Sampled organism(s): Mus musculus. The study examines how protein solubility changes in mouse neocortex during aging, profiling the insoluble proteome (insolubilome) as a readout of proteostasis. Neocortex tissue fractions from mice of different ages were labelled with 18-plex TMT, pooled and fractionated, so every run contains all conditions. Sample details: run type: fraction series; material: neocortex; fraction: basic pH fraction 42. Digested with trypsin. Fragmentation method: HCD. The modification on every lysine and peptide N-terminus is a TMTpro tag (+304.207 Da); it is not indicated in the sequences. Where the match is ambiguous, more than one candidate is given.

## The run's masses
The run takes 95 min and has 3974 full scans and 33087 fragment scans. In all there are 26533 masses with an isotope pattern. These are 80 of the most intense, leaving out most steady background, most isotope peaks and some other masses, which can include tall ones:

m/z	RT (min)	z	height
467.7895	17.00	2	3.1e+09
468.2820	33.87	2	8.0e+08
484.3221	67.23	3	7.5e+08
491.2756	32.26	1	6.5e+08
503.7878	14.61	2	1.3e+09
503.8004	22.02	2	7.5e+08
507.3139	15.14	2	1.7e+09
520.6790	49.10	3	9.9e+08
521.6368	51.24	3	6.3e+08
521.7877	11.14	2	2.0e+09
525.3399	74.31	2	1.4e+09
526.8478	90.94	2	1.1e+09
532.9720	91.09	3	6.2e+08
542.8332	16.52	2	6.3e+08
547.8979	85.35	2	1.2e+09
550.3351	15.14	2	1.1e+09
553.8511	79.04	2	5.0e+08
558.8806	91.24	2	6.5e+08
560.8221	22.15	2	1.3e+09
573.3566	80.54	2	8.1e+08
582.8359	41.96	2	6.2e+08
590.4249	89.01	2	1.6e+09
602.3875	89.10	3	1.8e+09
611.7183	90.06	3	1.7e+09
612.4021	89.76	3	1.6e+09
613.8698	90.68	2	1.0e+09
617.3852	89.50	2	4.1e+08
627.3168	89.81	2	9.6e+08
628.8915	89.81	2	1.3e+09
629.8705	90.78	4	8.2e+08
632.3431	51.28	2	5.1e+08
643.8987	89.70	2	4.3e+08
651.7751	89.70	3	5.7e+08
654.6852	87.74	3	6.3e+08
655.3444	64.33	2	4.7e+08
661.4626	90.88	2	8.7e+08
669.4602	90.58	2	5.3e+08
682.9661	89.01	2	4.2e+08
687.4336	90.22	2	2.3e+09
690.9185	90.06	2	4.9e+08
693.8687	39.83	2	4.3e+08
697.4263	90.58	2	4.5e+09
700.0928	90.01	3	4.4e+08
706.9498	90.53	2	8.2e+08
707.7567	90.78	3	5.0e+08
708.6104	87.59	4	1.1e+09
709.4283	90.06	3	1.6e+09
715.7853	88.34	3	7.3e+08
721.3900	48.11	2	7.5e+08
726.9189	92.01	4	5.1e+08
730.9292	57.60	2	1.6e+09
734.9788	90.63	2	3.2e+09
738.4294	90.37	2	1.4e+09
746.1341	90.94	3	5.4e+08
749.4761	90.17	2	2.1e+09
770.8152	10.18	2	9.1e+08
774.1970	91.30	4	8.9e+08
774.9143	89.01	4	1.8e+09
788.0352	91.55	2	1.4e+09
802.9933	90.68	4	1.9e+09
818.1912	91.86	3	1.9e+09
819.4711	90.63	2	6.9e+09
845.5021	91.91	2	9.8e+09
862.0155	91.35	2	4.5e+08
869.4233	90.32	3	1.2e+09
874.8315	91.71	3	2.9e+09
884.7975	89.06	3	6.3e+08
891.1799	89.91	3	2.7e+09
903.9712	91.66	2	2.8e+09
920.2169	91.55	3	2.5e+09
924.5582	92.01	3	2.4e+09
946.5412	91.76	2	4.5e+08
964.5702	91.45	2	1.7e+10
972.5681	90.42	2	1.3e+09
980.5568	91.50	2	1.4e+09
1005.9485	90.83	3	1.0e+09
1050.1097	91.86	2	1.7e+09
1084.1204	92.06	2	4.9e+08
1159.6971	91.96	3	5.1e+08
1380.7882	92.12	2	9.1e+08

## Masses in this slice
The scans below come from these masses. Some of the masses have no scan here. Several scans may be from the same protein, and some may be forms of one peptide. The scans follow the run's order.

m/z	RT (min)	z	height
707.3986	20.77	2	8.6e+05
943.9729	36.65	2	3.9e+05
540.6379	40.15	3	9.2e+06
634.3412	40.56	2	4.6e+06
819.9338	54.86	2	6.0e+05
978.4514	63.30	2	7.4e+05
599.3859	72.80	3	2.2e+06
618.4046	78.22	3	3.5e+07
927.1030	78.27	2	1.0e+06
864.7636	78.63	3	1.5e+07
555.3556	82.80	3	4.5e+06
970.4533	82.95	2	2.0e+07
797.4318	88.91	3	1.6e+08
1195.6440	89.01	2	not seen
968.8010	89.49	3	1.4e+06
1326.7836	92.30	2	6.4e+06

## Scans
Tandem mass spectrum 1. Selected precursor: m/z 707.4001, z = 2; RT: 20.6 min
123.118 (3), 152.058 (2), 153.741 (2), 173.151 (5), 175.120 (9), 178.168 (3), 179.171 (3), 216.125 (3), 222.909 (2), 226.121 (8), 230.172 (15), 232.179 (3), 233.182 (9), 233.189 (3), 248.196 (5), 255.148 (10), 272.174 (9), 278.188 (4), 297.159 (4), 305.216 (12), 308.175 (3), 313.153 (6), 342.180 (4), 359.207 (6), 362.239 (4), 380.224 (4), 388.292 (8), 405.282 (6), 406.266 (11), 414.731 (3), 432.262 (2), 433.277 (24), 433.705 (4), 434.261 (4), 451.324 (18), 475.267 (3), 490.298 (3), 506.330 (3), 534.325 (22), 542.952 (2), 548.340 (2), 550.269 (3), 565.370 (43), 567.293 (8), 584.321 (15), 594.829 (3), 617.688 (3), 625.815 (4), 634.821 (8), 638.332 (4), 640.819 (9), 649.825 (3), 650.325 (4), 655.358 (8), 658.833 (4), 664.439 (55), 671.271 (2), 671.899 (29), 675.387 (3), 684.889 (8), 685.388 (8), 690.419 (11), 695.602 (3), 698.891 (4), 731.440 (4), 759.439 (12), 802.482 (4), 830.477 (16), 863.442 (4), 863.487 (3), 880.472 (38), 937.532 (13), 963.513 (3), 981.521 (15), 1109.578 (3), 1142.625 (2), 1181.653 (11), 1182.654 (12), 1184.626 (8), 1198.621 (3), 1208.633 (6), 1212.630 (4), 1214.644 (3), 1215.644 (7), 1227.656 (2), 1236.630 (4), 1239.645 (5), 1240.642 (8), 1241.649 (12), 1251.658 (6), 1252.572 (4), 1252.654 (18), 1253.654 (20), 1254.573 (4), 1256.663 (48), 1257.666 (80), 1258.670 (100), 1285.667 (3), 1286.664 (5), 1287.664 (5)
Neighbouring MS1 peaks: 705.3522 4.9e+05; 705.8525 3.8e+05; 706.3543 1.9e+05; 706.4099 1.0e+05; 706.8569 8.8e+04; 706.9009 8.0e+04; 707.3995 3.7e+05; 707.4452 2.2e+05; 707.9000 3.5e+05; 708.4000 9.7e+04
ID: QTPQAPQSPR (99%)
Annotated peaks:
175.120	y1
272.174	y2
359.207	y3
584.321	y5
655.358	y6
880.472	y8
981.521	y9
433.277	b1
534.325	b2
759.439	b4
830.477	b5
1142.625	b8
255.148	y2-NH3
342.180	y3-NH3
567.293	y5-NH3
638.332	y6-NH3
863.442	y8-NH3
963.513	y9-H2O
405.282	a1
506.330	a2
731.440	a4
802.482	a5
698.891	prec-NH3++
297.159	internal PQA
313.153	internal PQS
305.216	tag ion

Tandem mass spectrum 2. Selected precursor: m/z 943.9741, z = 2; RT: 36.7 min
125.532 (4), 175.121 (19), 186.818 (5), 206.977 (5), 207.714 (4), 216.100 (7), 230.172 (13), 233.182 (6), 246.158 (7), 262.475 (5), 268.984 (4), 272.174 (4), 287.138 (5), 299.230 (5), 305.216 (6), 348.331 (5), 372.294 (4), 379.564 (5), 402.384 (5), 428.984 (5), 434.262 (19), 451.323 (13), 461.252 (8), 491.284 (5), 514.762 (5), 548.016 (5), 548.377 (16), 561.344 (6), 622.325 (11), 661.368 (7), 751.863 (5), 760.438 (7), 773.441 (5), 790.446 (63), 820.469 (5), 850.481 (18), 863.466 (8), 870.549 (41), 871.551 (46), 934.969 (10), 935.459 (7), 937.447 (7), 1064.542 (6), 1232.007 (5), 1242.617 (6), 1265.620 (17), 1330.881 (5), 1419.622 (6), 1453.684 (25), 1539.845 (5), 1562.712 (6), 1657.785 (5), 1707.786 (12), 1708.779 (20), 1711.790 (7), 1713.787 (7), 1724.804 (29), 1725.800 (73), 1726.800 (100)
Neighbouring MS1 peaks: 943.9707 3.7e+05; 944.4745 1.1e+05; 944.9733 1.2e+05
ID: EGMSNNSTTSISQAR (99%)
Annotated peaks:
175.121	y1
246.158	y2
461.252	y4
661.368	y6
863.466	y8
1064.542	y10
1265.620	y12
1453.684	y14
434.262	b1
491.284	b2
622.325	b3
937.447	b6
934.969	prec-H2O++
935.459	prec-NH3++
287.138	internal SQA
305.216	tag ion

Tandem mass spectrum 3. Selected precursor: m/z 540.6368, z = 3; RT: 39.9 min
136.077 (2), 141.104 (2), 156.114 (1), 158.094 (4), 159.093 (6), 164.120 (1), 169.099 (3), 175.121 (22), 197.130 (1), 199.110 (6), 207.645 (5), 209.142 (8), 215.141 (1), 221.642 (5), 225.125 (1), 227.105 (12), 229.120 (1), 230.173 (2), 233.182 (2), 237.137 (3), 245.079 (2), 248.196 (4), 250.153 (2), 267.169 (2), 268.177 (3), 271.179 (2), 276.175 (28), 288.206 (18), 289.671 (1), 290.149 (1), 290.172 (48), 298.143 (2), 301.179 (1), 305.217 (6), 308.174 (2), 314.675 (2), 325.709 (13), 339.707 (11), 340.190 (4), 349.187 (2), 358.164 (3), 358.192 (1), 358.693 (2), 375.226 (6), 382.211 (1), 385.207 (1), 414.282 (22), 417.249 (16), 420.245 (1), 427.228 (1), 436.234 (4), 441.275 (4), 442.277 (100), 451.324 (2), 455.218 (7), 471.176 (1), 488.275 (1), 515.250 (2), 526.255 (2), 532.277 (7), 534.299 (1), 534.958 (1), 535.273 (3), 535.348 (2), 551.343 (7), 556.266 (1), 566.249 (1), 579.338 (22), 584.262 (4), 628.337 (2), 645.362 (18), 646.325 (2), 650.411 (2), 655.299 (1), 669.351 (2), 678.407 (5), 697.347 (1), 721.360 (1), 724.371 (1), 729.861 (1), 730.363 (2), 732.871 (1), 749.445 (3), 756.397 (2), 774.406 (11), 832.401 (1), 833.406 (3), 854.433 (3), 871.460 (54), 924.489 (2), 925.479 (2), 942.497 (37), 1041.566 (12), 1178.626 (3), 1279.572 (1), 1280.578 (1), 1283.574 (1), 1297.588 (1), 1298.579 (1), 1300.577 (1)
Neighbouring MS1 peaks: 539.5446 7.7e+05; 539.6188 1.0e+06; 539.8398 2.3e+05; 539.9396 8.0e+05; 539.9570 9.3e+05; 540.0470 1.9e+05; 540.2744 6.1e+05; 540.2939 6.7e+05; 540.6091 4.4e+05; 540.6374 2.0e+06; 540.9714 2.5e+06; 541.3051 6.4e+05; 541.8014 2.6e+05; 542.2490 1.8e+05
ID: HHVAPELDELR (99%)
Annotated peaks:
175.121	y1
288.206	y2
417.249	y3
532.277	y4
645.362	y5
774.406	y6
871.460	y7
436.234	y7++
942.497	y8
1041.566	y9
1178.626	y10
442.277	b1
221.642	b1++
579.338	b2
290.172	b2++
678.407	b3
339.707	b3++
749.445	b4
375.226	b4++
488.275	b6++
158.094	y1-NH3
271.179	y2-NH3
515.250	y4-NH3
628.337	y5-NH3
314.675	y5-NH3++
756.397	y6-H2O
854.433	y7-NH3
427.228	y7-H2O++
924.489	y8-H2O
925.479	y8-NH3
414.282	a1
551.343	a2
650.411	a3
534.958	prec-NH3+++
141.104	internal AP-CO
169.099	internal AP
199.110	internal PE-CO
209.142	internal HV-CO
227.105	internal PE
229.120	internal LD
237.137	internal HV
245.079	internal DE
298.143	internal APE
308.174	internal HVA
340.190	internal PEL
358.164	internal ELD
455.218	internal PELD
584.262	internal PELDE
697.347	internal PELDEL
305.217	tag ion

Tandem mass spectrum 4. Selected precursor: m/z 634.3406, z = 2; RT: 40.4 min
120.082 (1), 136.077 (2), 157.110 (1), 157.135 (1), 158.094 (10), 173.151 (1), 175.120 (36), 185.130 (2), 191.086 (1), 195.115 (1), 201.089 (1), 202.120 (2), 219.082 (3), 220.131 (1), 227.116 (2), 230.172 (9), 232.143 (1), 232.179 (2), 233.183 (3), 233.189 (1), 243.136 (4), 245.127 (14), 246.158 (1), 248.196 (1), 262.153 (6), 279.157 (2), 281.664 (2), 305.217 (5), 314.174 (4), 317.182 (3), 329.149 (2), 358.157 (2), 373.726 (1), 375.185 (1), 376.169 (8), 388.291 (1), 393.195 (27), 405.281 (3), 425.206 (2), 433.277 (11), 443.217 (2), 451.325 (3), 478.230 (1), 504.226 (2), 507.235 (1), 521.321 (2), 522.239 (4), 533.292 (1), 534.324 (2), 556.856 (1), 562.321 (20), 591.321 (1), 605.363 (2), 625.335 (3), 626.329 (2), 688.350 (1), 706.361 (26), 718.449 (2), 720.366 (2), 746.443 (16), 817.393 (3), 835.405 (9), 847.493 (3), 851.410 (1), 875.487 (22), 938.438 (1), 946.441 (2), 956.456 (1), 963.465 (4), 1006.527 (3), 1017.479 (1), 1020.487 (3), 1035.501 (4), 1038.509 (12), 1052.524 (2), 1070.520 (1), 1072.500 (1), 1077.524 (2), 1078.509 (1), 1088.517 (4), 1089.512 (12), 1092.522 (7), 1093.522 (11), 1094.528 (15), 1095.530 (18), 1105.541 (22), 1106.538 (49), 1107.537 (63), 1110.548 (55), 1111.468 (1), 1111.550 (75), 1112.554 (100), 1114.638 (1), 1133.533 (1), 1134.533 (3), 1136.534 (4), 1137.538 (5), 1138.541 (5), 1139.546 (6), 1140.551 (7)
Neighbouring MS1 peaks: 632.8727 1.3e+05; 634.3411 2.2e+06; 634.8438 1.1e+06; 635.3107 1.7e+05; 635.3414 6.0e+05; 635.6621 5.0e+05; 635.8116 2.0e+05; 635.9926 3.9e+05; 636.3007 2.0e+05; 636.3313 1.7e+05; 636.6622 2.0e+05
ID: QEALEMSR (99%)
Annotated peaks:
175.120	y1
262.153	y2
393.195	y3
522.239	y4
706.361	y6
835.405	y7
433.277	b1
562.321	b2
746.443	b4
875.487	b5
1006.527	b6
157.110	y1-H2O
158.094	y1-NH3
245.127	y2-NH3
375.185	y3-H2O
376.169	y3-NH3
504.226	y4-H2O
688.350	y6-H2O
817.393	y7-H2O
405.281	a1
534.324	a2
605.363	a3
718.449	a4
847.493	a5
625.335	prec-H2O++
314.174	internal EAL
443.217	internal EALE
305.217	tag ion

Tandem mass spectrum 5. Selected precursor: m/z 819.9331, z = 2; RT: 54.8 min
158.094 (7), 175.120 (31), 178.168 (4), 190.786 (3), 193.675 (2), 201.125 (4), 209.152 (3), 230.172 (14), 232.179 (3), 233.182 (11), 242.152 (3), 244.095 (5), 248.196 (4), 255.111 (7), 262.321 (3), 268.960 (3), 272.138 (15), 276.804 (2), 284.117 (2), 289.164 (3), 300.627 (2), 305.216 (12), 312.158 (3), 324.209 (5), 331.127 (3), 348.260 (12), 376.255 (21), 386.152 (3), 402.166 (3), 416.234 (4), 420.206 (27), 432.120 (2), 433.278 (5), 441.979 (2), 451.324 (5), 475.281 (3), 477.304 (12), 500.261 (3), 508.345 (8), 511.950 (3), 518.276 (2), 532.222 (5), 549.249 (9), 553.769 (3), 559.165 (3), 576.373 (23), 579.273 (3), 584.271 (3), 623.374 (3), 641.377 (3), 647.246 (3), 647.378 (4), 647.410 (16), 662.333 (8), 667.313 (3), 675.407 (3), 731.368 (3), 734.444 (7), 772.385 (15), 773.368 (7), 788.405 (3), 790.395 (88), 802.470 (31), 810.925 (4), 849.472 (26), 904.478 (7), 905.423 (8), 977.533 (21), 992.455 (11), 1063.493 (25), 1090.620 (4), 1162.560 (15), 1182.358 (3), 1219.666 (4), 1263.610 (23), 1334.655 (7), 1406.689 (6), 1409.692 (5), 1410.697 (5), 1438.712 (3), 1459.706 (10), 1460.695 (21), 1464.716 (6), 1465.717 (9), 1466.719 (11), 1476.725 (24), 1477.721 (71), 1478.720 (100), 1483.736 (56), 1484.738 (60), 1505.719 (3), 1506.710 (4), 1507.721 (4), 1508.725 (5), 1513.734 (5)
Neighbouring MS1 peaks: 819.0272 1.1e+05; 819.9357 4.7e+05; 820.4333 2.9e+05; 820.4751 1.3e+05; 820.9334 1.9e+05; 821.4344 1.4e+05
ID: ATVASDQIEMNR (99%)
Annotated peaks:
175.120	y1
289.164	y2
420.206	y3
549.249	y4
662.333	y5
790.395	y6
905.423	y7
992.455	y8
1063.493	y9
1162.560	y10
1263.610	y11
376.255	b1
477.304	b2
576.373	b3
647.410	b4
734.444	b5
849.472	b6
977.533	b7
1090.620	b8
1219.666	b9
158.094	y1-NH3
272.138	y2-NH3
532.222	y4-NH3
772.385	y6-H2O
773.368	y6-NH3
348.260	a1
810.925	prec-H2O++
201.125	internal TV
242.152	internal QI
244.095	internal DQ
331.127	internal SDQ
402.166	internal ASDQ
305.216	tag ion

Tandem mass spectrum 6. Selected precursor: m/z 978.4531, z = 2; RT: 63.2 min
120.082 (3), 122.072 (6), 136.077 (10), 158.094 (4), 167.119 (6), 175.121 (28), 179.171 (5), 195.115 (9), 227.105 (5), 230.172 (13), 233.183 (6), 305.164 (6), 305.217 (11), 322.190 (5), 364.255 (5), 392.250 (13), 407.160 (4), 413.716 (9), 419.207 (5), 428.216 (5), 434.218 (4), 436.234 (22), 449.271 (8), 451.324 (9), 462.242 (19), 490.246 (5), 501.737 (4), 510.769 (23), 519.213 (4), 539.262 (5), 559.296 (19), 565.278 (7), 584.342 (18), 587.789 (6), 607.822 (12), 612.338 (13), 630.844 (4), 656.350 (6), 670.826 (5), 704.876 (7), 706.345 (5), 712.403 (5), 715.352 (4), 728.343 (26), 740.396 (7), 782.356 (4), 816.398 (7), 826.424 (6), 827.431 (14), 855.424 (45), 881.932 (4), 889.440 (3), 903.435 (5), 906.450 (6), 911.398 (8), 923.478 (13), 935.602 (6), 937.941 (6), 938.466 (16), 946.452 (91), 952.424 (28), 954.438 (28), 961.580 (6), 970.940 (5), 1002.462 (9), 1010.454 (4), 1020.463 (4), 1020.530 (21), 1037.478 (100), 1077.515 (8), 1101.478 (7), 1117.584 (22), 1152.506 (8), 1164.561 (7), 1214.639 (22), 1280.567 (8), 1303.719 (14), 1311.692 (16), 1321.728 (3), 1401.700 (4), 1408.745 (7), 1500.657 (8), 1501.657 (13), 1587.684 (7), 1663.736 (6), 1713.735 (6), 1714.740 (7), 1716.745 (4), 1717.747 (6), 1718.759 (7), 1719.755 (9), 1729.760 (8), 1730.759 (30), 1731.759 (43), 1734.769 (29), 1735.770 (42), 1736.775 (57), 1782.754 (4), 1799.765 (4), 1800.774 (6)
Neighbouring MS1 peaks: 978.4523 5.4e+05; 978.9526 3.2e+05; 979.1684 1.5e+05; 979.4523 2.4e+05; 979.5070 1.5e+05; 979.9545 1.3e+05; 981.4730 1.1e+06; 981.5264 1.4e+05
ID: SGYQDM(+15.99)PEYENFR (99%)
Annotated peaks:
175.121	y1
322.190	y2
436.234	y3
565.278	y4
728.343	y5
954.438	y7
1101.478	y8
392.250	b1
449.271	b2
612.338	b3
740.396	b4
855.424	b5
1002.462	b6
158.094	y1-NH3
305.164	y2-NH3
419.207	y3-NH3
1037.478	y8-CH4SO
1152.506	y9-CH4SO
1280.567	y10-CH4SO
1500.657	y12-CH4SO
938.466	b6-CH4SO
1164.561	b8-CH4SO
364.255	a1
584.342	a3
712.403	a4
827.431	a5
946.452	prec-CH4SO++
407.160	internal YQD
519.213	internal PEYE
120.082	immonium F
136.077	immonium Y
305.217	tag ion
1501.657	y12-CH4SO iso1

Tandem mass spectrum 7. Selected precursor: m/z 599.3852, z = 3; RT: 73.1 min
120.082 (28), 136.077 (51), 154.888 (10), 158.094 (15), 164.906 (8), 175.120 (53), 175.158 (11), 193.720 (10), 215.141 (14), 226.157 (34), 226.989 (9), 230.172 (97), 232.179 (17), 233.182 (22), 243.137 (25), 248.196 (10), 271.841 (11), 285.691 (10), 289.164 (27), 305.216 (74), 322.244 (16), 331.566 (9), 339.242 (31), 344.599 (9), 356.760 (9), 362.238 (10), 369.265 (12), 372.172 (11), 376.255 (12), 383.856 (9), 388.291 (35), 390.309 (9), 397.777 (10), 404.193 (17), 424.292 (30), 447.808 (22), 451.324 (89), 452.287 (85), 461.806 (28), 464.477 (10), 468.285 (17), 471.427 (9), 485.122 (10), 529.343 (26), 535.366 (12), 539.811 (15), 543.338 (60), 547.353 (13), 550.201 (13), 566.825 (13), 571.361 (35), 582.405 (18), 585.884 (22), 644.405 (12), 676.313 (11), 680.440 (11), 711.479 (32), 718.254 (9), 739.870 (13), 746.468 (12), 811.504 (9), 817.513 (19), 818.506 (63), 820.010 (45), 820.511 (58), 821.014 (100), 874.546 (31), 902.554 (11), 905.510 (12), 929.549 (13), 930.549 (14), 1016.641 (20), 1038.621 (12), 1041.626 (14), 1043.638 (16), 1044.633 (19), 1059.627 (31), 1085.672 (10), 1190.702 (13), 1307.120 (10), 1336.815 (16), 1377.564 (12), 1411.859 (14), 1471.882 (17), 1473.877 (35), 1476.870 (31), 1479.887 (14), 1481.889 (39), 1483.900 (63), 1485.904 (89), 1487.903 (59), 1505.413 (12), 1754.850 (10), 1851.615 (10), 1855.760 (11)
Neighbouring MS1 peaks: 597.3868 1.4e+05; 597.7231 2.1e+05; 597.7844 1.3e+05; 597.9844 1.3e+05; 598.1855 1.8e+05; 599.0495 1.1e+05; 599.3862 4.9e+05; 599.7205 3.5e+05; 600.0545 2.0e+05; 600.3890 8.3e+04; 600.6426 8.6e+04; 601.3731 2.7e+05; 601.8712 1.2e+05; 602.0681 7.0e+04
ID: KGQYIFK (98%)
Annotated peaks:
451.324	y1
711.479	y3
874.546	y4
1059.627	y6
369.265	b1++
397.777	b2++
461.806	b3++
1085.672	b4
543.338	b4++
120.082	immonium F
136.077	immonium Y
305.216	tag ion

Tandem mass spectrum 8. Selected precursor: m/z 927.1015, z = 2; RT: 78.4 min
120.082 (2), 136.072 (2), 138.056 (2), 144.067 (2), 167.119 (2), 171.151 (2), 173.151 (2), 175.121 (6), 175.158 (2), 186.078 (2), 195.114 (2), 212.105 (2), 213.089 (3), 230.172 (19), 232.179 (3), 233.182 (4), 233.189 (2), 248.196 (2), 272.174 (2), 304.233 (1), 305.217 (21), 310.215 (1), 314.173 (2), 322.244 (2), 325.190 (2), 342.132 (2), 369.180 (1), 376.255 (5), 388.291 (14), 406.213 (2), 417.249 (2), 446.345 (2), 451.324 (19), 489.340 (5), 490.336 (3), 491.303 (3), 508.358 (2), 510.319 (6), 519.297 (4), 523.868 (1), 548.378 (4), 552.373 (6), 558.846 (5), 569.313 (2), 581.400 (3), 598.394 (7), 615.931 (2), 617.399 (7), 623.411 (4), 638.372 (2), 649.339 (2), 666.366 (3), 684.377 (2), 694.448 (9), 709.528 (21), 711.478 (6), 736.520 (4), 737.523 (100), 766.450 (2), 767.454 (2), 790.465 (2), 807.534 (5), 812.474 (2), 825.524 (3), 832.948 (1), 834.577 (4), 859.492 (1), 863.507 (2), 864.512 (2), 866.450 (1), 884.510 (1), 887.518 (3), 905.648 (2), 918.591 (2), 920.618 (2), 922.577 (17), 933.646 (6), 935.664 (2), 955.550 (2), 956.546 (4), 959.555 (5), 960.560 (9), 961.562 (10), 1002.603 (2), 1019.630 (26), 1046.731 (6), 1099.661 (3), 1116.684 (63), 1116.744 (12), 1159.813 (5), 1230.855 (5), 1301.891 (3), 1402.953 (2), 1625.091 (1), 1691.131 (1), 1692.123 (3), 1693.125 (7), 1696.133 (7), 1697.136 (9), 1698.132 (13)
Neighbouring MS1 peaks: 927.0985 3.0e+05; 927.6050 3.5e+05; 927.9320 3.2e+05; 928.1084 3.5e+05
ID: KPPPNLFK (99%)
Annotated peaks:
451.324	y1
598.394	y2
711.478	y3
825.524	y4
922.577	y5
1019.630	y6
510.319	y6++
1116.684	y7
558.846	y7++
737.523	b1
834.577	b2
694.448	y3-NH3
1002.603	y6-NH3
1099.661	y7-NH3
709.528	a1
918.591	prec-NH3++
167.119	internal PP-CO
195.114	internal PP
212.105	internal PN
325.190	internal PNL
406.213	internal PPPN
519.297	internal PPPNL
569.313	internal PPNLF
666.366	internal PPPNLF
120.082	immonium F
305.217	tag ion
Likely interfering peptide: KPVIIAATK [z=2] - y2 552.373, y3 623.411, y5 807.534, y6 920.618, b3 933.646, b4 1046.731, y8 1116.744, b5 1159.813, b6 1230.855, b7 1301.891

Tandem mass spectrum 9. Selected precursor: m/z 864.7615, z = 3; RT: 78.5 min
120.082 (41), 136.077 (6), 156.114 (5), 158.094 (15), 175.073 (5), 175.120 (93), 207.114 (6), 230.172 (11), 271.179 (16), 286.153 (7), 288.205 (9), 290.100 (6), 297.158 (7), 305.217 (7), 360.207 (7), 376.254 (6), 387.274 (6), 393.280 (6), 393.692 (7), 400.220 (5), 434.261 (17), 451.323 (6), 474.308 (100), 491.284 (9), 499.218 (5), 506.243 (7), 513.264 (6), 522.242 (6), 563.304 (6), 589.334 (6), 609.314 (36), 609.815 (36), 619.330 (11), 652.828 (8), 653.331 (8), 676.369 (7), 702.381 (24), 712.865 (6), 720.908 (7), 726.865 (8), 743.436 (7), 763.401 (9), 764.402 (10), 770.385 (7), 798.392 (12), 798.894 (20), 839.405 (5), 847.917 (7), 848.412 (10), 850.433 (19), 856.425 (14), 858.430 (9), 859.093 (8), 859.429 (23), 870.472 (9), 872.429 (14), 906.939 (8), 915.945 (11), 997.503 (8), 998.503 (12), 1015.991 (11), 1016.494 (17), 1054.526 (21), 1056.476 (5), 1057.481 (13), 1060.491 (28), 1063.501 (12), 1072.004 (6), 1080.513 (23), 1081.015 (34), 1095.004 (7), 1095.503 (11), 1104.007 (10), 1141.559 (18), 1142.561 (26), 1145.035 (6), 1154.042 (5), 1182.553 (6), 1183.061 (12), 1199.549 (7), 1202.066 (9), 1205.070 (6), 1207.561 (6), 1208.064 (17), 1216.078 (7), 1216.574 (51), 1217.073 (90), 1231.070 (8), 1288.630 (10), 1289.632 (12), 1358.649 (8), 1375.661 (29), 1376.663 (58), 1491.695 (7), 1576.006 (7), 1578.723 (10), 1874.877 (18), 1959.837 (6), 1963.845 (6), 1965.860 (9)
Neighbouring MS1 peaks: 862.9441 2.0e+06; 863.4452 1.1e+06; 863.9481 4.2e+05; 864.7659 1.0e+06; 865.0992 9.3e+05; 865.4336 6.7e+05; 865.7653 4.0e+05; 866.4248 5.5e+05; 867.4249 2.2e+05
ID: EERPAQSDSFSGFSSSDSVLR (99%)
Annotated peaks:
175.120	y1
288.205	y2
387.274	y3
474.308	y4
589.334	y5
676.369	y6
763.401	y7
850.433	y8
997.503	y9
1054.526	y10
1141.559	y11
1288.630	y12
1375.661	y13
434.261	b1
563.304	b2
360.207	b3++
609.314	b8++
652.828	b9++
798.392	b12++
158.094	y1-NH3
271.179	y2-NH3
702.381	b3-NH3
400.220	b4-NH3++
870.472	b5-NH3
859.093	prec-NH3+++
290.100	internal SDS
297.158	internal PAQ
499.218	internal PAQSD
120.082	immonium F
305.217	tag ion
609.815	b8++ iso1
653.331	b9++ iso1
798.894	b12++ iso1
859.429	prec-NH3+++ iso1
1289.632	y12 iso1

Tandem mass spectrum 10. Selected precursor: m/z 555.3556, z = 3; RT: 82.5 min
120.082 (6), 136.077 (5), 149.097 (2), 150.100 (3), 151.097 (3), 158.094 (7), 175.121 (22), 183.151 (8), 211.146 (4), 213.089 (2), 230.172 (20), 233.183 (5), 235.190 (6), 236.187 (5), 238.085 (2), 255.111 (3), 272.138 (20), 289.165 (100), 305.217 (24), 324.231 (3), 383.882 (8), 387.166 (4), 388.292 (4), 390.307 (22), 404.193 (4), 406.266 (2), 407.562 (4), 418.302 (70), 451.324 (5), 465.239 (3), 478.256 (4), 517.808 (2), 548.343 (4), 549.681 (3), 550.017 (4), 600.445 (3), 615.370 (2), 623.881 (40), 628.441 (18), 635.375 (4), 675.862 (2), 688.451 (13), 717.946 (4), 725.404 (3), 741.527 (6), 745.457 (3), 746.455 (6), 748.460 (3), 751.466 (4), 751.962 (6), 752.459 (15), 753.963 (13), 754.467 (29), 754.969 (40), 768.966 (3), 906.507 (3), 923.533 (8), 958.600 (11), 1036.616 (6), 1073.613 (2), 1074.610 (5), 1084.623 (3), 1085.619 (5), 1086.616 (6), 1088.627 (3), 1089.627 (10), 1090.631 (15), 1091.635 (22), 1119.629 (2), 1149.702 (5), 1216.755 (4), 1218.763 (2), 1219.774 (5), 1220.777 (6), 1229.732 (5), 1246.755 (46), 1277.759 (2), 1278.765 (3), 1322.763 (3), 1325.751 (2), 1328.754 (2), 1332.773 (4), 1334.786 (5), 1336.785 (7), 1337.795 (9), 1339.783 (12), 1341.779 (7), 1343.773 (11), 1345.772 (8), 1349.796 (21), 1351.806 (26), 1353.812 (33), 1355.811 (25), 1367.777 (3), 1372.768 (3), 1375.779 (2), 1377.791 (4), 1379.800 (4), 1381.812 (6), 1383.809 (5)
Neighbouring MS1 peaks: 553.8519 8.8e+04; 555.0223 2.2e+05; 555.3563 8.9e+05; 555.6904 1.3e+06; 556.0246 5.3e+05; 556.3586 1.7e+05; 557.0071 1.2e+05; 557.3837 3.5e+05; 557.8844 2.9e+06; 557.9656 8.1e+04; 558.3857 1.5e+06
ID: LPLLSKDNR (99%)
Annotated peaks:
175.121	y1
289.165	y2
404.193	y3
923.533	y5
1036.616	y6
1149.702	y7
1246.755	y8
623.881	y8++
418.302	b1
628.441	b3
741.527	b4
688.451	b7++
158.094	y1-NH3
272.138	y2-NH3
387.166	y3-NH3
906.507	y5-NH3
1229.732	y8-NH3
615.370	y8-NH3++
390.307	a1
600.445	a3
549.681	prec-NH3+++
183.151	internal PL-CO
211.146	internal PL
324.231	internal PLL
548.343	internal KD
635.375	internal SKD
748.460	internal LSKD
958.600	internal PLLSKD
305.217	tag ion
550.017	prec-NH3+++ iso1

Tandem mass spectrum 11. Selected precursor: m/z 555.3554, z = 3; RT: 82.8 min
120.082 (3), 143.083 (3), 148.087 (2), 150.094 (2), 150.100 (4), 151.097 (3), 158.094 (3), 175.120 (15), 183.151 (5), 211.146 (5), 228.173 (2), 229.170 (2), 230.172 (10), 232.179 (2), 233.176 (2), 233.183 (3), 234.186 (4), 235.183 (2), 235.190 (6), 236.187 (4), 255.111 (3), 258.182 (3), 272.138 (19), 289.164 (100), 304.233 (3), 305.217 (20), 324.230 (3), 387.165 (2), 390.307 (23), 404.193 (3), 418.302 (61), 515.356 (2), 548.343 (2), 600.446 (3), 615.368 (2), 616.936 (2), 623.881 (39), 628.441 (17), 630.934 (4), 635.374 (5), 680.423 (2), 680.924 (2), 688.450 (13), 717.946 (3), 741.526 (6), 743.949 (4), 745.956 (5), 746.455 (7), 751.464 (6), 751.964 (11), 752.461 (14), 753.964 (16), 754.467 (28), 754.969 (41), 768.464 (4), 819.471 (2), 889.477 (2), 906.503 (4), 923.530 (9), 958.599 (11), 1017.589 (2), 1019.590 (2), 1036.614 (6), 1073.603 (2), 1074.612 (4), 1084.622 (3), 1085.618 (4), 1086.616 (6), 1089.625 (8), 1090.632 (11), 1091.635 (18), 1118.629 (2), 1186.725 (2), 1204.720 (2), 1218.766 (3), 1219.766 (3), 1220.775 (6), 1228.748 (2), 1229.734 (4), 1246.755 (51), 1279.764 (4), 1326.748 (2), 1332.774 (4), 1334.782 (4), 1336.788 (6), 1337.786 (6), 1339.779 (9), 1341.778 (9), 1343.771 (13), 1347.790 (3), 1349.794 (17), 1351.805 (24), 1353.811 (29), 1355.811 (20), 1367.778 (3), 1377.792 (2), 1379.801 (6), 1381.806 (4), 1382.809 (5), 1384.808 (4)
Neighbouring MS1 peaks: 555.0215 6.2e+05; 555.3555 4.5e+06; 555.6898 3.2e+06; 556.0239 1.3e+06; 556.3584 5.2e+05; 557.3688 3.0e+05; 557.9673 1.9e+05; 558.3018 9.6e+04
Same precursor as scan 10 and at about the same time. Shared peaks include scan 10's b7++, y1, y2, y3, y5, y6, y8 and y8++.
ID: LPLLSKDNR (99%)
Annotated peaks:
175.120	y1
289.164	y2
404.193	y3
923.530	y5
1036.614	y6
1246.755	y8
623.881	y8++
418.302	b1
515.356	b2
628.441	b3
741.526	b4
630.934	b6++
688.450	b7++
158.094	y1-NH3
272.138	y2-NH3
387.165	y3-NH3
819.471	y4-NH3
906.503	y5-NH3
1019.590	y6-NH3
1228.748	y8-H2O
1229.734	y8-NH3
615.368	y8-NH3++
390.307	a1
600.446	a3
183.151	internal PL-CO
211.146	internal PL
324.230	internal PLL
548.343	internal KD
635.374	internal SKD
958.599	internal PLLSKD
305.217	tag ion

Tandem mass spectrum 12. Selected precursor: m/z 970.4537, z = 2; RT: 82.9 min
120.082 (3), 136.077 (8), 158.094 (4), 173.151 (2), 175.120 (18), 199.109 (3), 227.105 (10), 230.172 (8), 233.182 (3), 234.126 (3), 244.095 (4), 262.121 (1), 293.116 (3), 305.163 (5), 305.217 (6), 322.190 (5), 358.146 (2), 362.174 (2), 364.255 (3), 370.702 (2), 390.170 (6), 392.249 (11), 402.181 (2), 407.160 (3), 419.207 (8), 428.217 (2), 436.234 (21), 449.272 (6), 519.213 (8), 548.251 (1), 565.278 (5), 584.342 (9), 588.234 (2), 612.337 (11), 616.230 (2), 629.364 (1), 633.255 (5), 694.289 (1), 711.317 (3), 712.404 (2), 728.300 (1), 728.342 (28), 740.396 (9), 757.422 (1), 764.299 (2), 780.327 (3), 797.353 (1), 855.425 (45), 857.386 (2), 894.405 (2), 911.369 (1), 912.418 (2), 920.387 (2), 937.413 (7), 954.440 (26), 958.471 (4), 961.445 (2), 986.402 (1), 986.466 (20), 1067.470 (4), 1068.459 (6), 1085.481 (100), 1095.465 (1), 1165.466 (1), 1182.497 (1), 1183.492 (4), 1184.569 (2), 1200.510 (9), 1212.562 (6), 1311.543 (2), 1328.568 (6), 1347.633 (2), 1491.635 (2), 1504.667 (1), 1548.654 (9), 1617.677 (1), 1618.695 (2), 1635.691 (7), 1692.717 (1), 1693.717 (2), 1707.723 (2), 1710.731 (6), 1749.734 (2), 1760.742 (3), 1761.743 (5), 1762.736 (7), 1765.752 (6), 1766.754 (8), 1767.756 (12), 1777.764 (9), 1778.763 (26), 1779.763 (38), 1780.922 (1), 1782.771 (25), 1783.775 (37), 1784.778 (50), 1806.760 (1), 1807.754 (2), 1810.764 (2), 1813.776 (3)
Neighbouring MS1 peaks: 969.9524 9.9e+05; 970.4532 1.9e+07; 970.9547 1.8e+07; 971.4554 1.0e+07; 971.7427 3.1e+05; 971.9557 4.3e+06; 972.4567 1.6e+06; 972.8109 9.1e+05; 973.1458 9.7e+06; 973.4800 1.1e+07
Compared with scan 6, this peptide measures about 16.00 Da lighter. The peaks in common include that scan's b4, b5, y1, y2, y3, y4, y5 and y7. Shifted by that mass: scan 6's b6 to 986.466, y8 to 1085.481.
ID: SGYQDMPEYENFR (99%)
Annotated peaks:
175.120	y1
322.190	y2
436.234	y3
565.278	y4
728.342	y5
857.386	y6
954.440	y7
1085.481	y8
1200.510	y9
1328.568	y10
1491.635	y11
1548.654	y12
392.249	b1
449.272	b2
612.337	b3
740.396	b4
855.425	b5
986.466	b6
1212.562	b8
1504.667	b10
158.094	y1-NH3
305.163	y2-NH3
419.207	y3-NH3
548.251	y4-NH3
711.317	y5-NH3
937.413	y7-NH3
1067.470	y8-H2O
1068.459	y8-NH3
1182.497	y9-H2O
1183.492	y9-NH3
1311.543	y10-NH3
364.255	a1
584.342	a3
712.404	a4
958.471	a6
1184.569	a8
961.445	prec-H2O++
199.109	internal PE-CO
227.105	internal PE
234.126	internal NF-CO
244.095	internal QD
262.121	internal NF
293.116	internal EY
358.146	internal MPE
390.170	internal PEY
407.160	internal YQD
519.213	internal PEYE
633.255	internal PEYEN
780.327	internal PEYENF
120.082	immonium F
136.077	immonium Y
305.217	tag ion

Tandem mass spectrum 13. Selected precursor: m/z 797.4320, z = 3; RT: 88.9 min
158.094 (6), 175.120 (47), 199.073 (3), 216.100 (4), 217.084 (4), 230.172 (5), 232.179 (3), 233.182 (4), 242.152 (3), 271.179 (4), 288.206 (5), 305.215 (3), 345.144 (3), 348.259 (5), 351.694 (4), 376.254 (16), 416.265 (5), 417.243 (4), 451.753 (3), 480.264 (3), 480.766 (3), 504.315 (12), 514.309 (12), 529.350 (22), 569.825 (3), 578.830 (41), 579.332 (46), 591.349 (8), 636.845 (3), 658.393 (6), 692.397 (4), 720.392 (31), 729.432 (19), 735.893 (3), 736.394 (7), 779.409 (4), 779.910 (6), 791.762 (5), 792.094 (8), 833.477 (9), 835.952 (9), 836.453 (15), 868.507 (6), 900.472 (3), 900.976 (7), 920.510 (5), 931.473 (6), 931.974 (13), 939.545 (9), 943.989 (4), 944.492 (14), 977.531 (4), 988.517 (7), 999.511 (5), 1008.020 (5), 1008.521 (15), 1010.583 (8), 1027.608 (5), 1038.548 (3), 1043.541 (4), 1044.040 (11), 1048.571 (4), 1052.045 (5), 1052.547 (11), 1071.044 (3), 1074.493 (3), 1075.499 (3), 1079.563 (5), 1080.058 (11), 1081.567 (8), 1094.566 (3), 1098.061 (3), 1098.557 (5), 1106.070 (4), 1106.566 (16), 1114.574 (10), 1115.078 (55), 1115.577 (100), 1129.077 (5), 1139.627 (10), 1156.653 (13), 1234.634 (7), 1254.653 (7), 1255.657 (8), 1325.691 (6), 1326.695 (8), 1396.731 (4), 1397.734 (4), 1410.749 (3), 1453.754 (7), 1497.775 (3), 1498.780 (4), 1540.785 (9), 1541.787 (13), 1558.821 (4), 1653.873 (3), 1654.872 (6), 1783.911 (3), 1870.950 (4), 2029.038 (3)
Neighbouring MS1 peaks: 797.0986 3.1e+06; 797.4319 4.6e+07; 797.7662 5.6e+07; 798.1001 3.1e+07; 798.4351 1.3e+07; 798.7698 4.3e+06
ID: AQSELSGAADEAARAEIQIR (99%)
Annotated peaks:
175.120	y1
288.206	y2
416.265	y3
529.350	y4
658.393	y5
729.432	y6
1027.608	y9
514.309	y9++
1156.653	y10
578.830	y10++
735.893	y14++
779.409	y15++
835.952	y16++
900.472	y17++
943.989	y18++
1008.020	y19++
376.254	b1
504.315	b2
591.349	b3
720.392	b4
833.477	b5
920.510	b6
977.531	b7
1048.571	b8
1234.634	b10
931.473	b16++
1052.045	b18++
158.094	y1-NH3
271.179	y2-NH3
868.507	y7-NH3
939.545	y8-NH3
1010.583	y9-NH3
1139.627	y10-NH3
569.825	y10-H2O++
1254.653	y11-NH3
1325.691	y12-NH3
1396.731	y13-NH3
1453.754	y14-NH3
1540.785	y15-NH3
1653.873	y16-NH3
999.511	y19-NH3++
1043.541	b18-NH3++
348.259	a1
692.397	a4
791.762	prec-NH3+++
199.073	internal SE-H2O
216.100	internal QS
217.084	internal SE
242.152	internal IQ
345.144	internal QSE
305.215	tag ion
579.332	y10++ iso1
779.910	y15++ iso1
792.094	prec-NH3+++ iso1
836.453	y16++ iso1
931.974	b16++ iso1
1044.040	b18-NH3++ iso1
1052.547	b18++ iso1
1255.657	y11-NH3 iso1
1326.695	y12-NH3 iso1
1397.734	y13-NH3 iso1
1541.787	y15-NH3 iso1

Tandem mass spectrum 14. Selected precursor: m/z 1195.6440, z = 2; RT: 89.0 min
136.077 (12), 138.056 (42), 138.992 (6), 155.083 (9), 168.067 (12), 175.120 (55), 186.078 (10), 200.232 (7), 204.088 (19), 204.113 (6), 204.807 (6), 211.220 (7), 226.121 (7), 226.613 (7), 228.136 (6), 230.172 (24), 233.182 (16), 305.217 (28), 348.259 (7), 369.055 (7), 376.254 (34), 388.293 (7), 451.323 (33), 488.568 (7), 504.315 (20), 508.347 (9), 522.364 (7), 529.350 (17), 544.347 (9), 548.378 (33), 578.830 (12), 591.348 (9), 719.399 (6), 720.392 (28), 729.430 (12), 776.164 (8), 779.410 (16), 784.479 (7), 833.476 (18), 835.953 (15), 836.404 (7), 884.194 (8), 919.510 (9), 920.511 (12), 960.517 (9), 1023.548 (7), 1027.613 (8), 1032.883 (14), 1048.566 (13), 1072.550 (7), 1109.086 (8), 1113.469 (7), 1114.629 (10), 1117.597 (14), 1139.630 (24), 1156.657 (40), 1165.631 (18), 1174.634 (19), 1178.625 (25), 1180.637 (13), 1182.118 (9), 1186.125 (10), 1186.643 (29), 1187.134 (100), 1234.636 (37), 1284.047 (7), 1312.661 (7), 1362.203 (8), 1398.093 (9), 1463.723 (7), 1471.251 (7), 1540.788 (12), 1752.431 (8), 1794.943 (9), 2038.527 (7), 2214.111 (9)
The same neutral mass as scan 13, at another charge and at about the same time. The peaks in common include scan 13's y1, y4, y6, y9, y10, y10++, y15++ and y16++.
ID: AQSELSGAADEAARAEIQIR (99%)
Annotated peaks:
175.120	y1
529.350	y4
729.430	y6
1027.613	y9
1156.657	y10
578.830	y10++
779.410	y15++
835.953	y16++
376.254	b1
504.315	b2
591.348	b3
720.392	b4
833.476	b5
920.511	b6
1048.566	b8
1234.636	b10
1139.630	y10-NH3
1540.788	y15-NH3
348.259	a1
1186.643	prec-H2O++
1187.134	prec-NH3++
305.217	tag ion

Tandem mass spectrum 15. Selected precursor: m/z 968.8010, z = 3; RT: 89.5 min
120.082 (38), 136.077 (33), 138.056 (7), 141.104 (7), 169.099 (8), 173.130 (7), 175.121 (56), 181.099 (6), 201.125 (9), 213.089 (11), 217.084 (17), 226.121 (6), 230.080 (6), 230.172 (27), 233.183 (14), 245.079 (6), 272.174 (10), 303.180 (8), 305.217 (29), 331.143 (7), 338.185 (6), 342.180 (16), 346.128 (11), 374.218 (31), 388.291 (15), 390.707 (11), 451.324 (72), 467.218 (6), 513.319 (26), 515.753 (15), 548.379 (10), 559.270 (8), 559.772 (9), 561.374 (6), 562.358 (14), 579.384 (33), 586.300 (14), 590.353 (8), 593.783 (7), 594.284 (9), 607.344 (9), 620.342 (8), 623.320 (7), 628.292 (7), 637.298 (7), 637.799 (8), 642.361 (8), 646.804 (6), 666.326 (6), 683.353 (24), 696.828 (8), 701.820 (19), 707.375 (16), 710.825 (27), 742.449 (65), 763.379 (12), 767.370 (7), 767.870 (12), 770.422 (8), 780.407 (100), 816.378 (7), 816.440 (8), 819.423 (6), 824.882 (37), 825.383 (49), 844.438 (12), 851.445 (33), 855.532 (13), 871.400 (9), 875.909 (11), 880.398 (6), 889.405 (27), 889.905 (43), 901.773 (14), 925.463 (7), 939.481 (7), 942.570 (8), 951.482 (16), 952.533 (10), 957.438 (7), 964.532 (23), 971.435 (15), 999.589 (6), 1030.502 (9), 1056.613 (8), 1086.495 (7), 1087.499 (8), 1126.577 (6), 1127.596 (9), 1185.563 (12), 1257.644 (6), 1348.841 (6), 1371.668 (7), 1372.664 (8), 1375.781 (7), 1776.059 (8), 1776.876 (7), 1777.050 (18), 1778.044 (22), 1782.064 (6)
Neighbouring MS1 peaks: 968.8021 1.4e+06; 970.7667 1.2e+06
ID: WESHGESSSELDEYLAPPPDAQR (99%)
Annotated peaks:
175.121	y1
303.180	y2
374.218	y3
586.300	y5
683.353	y6
342.180	y6++
780.407	y7
390.707	y7++
851.445	y8
964.532	y9
1127.596	y10
1371.668	y12
620.342	b2
707.375	b3
844.438	b4
1030.502	b6
515.753	b6++
559.270	b7++
710.825	b10++
767.370	b11++
824.882	b12++
889.405	b13++
666.326	y6-NH3
763.379	y7-NH3
593.783	b8-H2O++
637.298	b9-H2O++
701.820	b10-H2O++
880.398	b13-H2O++
816.440	a4
136.077	immonium Y
305.217	tag ion
559.772	b7++ iso1
594.284	b8-H2O++ iso1
637.799	b9-H2O++ iso1
825.383	b12++ iso1
889.905	b13++ iso1
1372.664	y12 iso1

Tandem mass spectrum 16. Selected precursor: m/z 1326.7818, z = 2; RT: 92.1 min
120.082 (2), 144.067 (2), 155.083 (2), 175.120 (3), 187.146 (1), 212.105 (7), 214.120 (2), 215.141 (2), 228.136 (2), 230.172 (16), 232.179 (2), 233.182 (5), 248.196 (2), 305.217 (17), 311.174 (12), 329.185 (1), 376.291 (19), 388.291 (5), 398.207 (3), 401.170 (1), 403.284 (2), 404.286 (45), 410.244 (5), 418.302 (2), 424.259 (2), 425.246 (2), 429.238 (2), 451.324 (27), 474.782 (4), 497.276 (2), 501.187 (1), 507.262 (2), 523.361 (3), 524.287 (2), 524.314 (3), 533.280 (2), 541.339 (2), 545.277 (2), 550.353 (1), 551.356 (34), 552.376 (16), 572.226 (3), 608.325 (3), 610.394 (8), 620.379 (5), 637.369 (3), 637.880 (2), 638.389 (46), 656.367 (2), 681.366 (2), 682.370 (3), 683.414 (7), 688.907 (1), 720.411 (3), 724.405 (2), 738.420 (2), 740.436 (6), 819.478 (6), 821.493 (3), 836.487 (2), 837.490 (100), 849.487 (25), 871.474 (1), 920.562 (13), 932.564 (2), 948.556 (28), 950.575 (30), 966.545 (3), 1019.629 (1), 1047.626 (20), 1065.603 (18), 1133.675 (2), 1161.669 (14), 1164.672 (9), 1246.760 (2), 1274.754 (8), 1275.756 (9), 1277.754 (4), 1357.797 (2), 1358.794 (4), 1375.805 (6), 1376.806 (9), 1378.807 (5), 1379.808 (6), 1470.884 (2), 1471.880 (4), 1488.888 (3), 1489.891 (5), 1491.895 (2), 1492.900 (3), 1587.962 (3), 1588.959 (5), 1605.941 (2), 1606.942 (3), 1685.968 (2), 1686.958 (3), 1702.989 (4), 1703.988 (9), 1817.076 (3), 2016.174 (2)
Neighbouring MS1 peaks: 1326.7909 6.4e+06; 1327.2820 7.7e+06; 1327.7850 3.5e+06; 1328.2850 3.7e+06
ID: VFSPNVVNLTLVDLPGMTK (99%)
Annotated peaks:
451.324	y1
552.376	y2
683.414	y3
740.436	y4
837.490	y5
950.575	y6
1065.603	y7
1164.672	y8
1277.754	y9
1378.807	y10
1491.895	y11
1605.941	y12
404.286	b1
551.356	b2
638.389	b3
849.487	b5
948.556	b6
1047.626	b7
1161.669	b8
1274.754	b9
1375.805	b10
1488.888	b11
1587.962	b12
1702.989	b13
819.478	y5-H2O
932.564	y6-H2O
620.379	b3-H2O
1357.797	b10-H2O
1470.884	b11-H2O
1685.968	b13-NH3
376.291	a1
523.361	a2
610.394	a3
821.493	a5
920.562	a6
1019.629	a7
1133.675	a8
1246.760	a9
155.083	internal PG
187.146	internal LT-CO
212.105	internal PN
214.120	internal NV
215.141	internal LT
228.136	internal NL
311.174	internal PNV
329.185	internal NLT
398.207	internal SPNV
410.244	internal PNVV
425.246	internal VDLP
429.238	internal TLVD
524.287	internal PNVVN
637.369	internal PNVVNL
120.082	immonium F
305.217	tag ion
1275.756	b9 iso1
1376.806	b10 iso1
1379.808	y10 iso1
1471.880	b11-H2O iso1
1489.891	b11 iso1
1588.959	b12 iso1
1606.942	y12 iso1
1686.958	b13-NH3 iso1

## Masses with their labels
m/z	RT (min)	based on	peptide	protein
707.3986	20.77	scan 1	QTPQAPQSPR	Tpr
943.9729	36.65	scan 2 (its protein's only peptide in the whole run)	EGMSNNSTTSISQAR	Gng4 (rests on one peptide)
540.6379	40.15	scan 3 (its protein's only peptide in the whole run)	HHVAPELDELR	Rilpl1 (rests on one peptide)
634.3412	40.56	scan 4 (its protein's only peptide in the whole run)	QEALEMSR	Clpb (rests on one peptide)
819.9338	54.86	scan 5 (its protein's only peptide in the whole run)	ATVASDQIEMNR	Specc1l (rests on one peptide)
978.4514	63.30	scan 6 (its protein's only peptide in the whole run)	SGYQDM(+15.99)PEYENFR	Sec23a (rests on one peptide)
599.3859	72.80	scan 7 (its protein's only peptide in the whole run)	KGQYIFK	Gstk1 (rests on one peptide)
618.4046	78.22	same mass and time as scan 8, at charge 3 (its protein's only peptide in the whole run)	KPPPNLFK	Capn2 (rests on one peptide)
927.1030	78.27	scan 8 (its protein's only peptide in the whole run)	KPPPNLFK	Capn2 (rests on one peptide)
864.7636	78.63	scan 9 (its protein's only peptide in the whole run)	EERPAQSDSFSGFSSSDSVLR	Rftn2 (rests on one peptide)
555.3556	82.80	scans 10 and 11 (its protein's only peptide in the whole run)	LPLLSKDNR	Ckmt1 (rests on one peptide)
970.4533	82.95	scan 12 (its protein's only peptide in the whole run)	SGYQDMPEYENFR	Sec23a (rests on one peptide)
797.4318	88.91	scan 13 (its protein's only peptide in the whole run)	AQSELSGAADEAARAEIQIR	Atp5f1d (rests on one peptide)
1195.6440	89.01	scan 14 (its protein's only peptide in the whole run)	AQSELSGAADEAARAEIQIR	Atp5f1d (rests on one peptide)
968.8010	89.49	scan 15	WESHGESSSELDEYLAPPPDAQR	Nacad
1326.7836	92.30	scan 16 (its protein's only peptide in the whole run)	VFSPNVVNLTLVDLPGMTK	Dnm1l (rests on one peptide)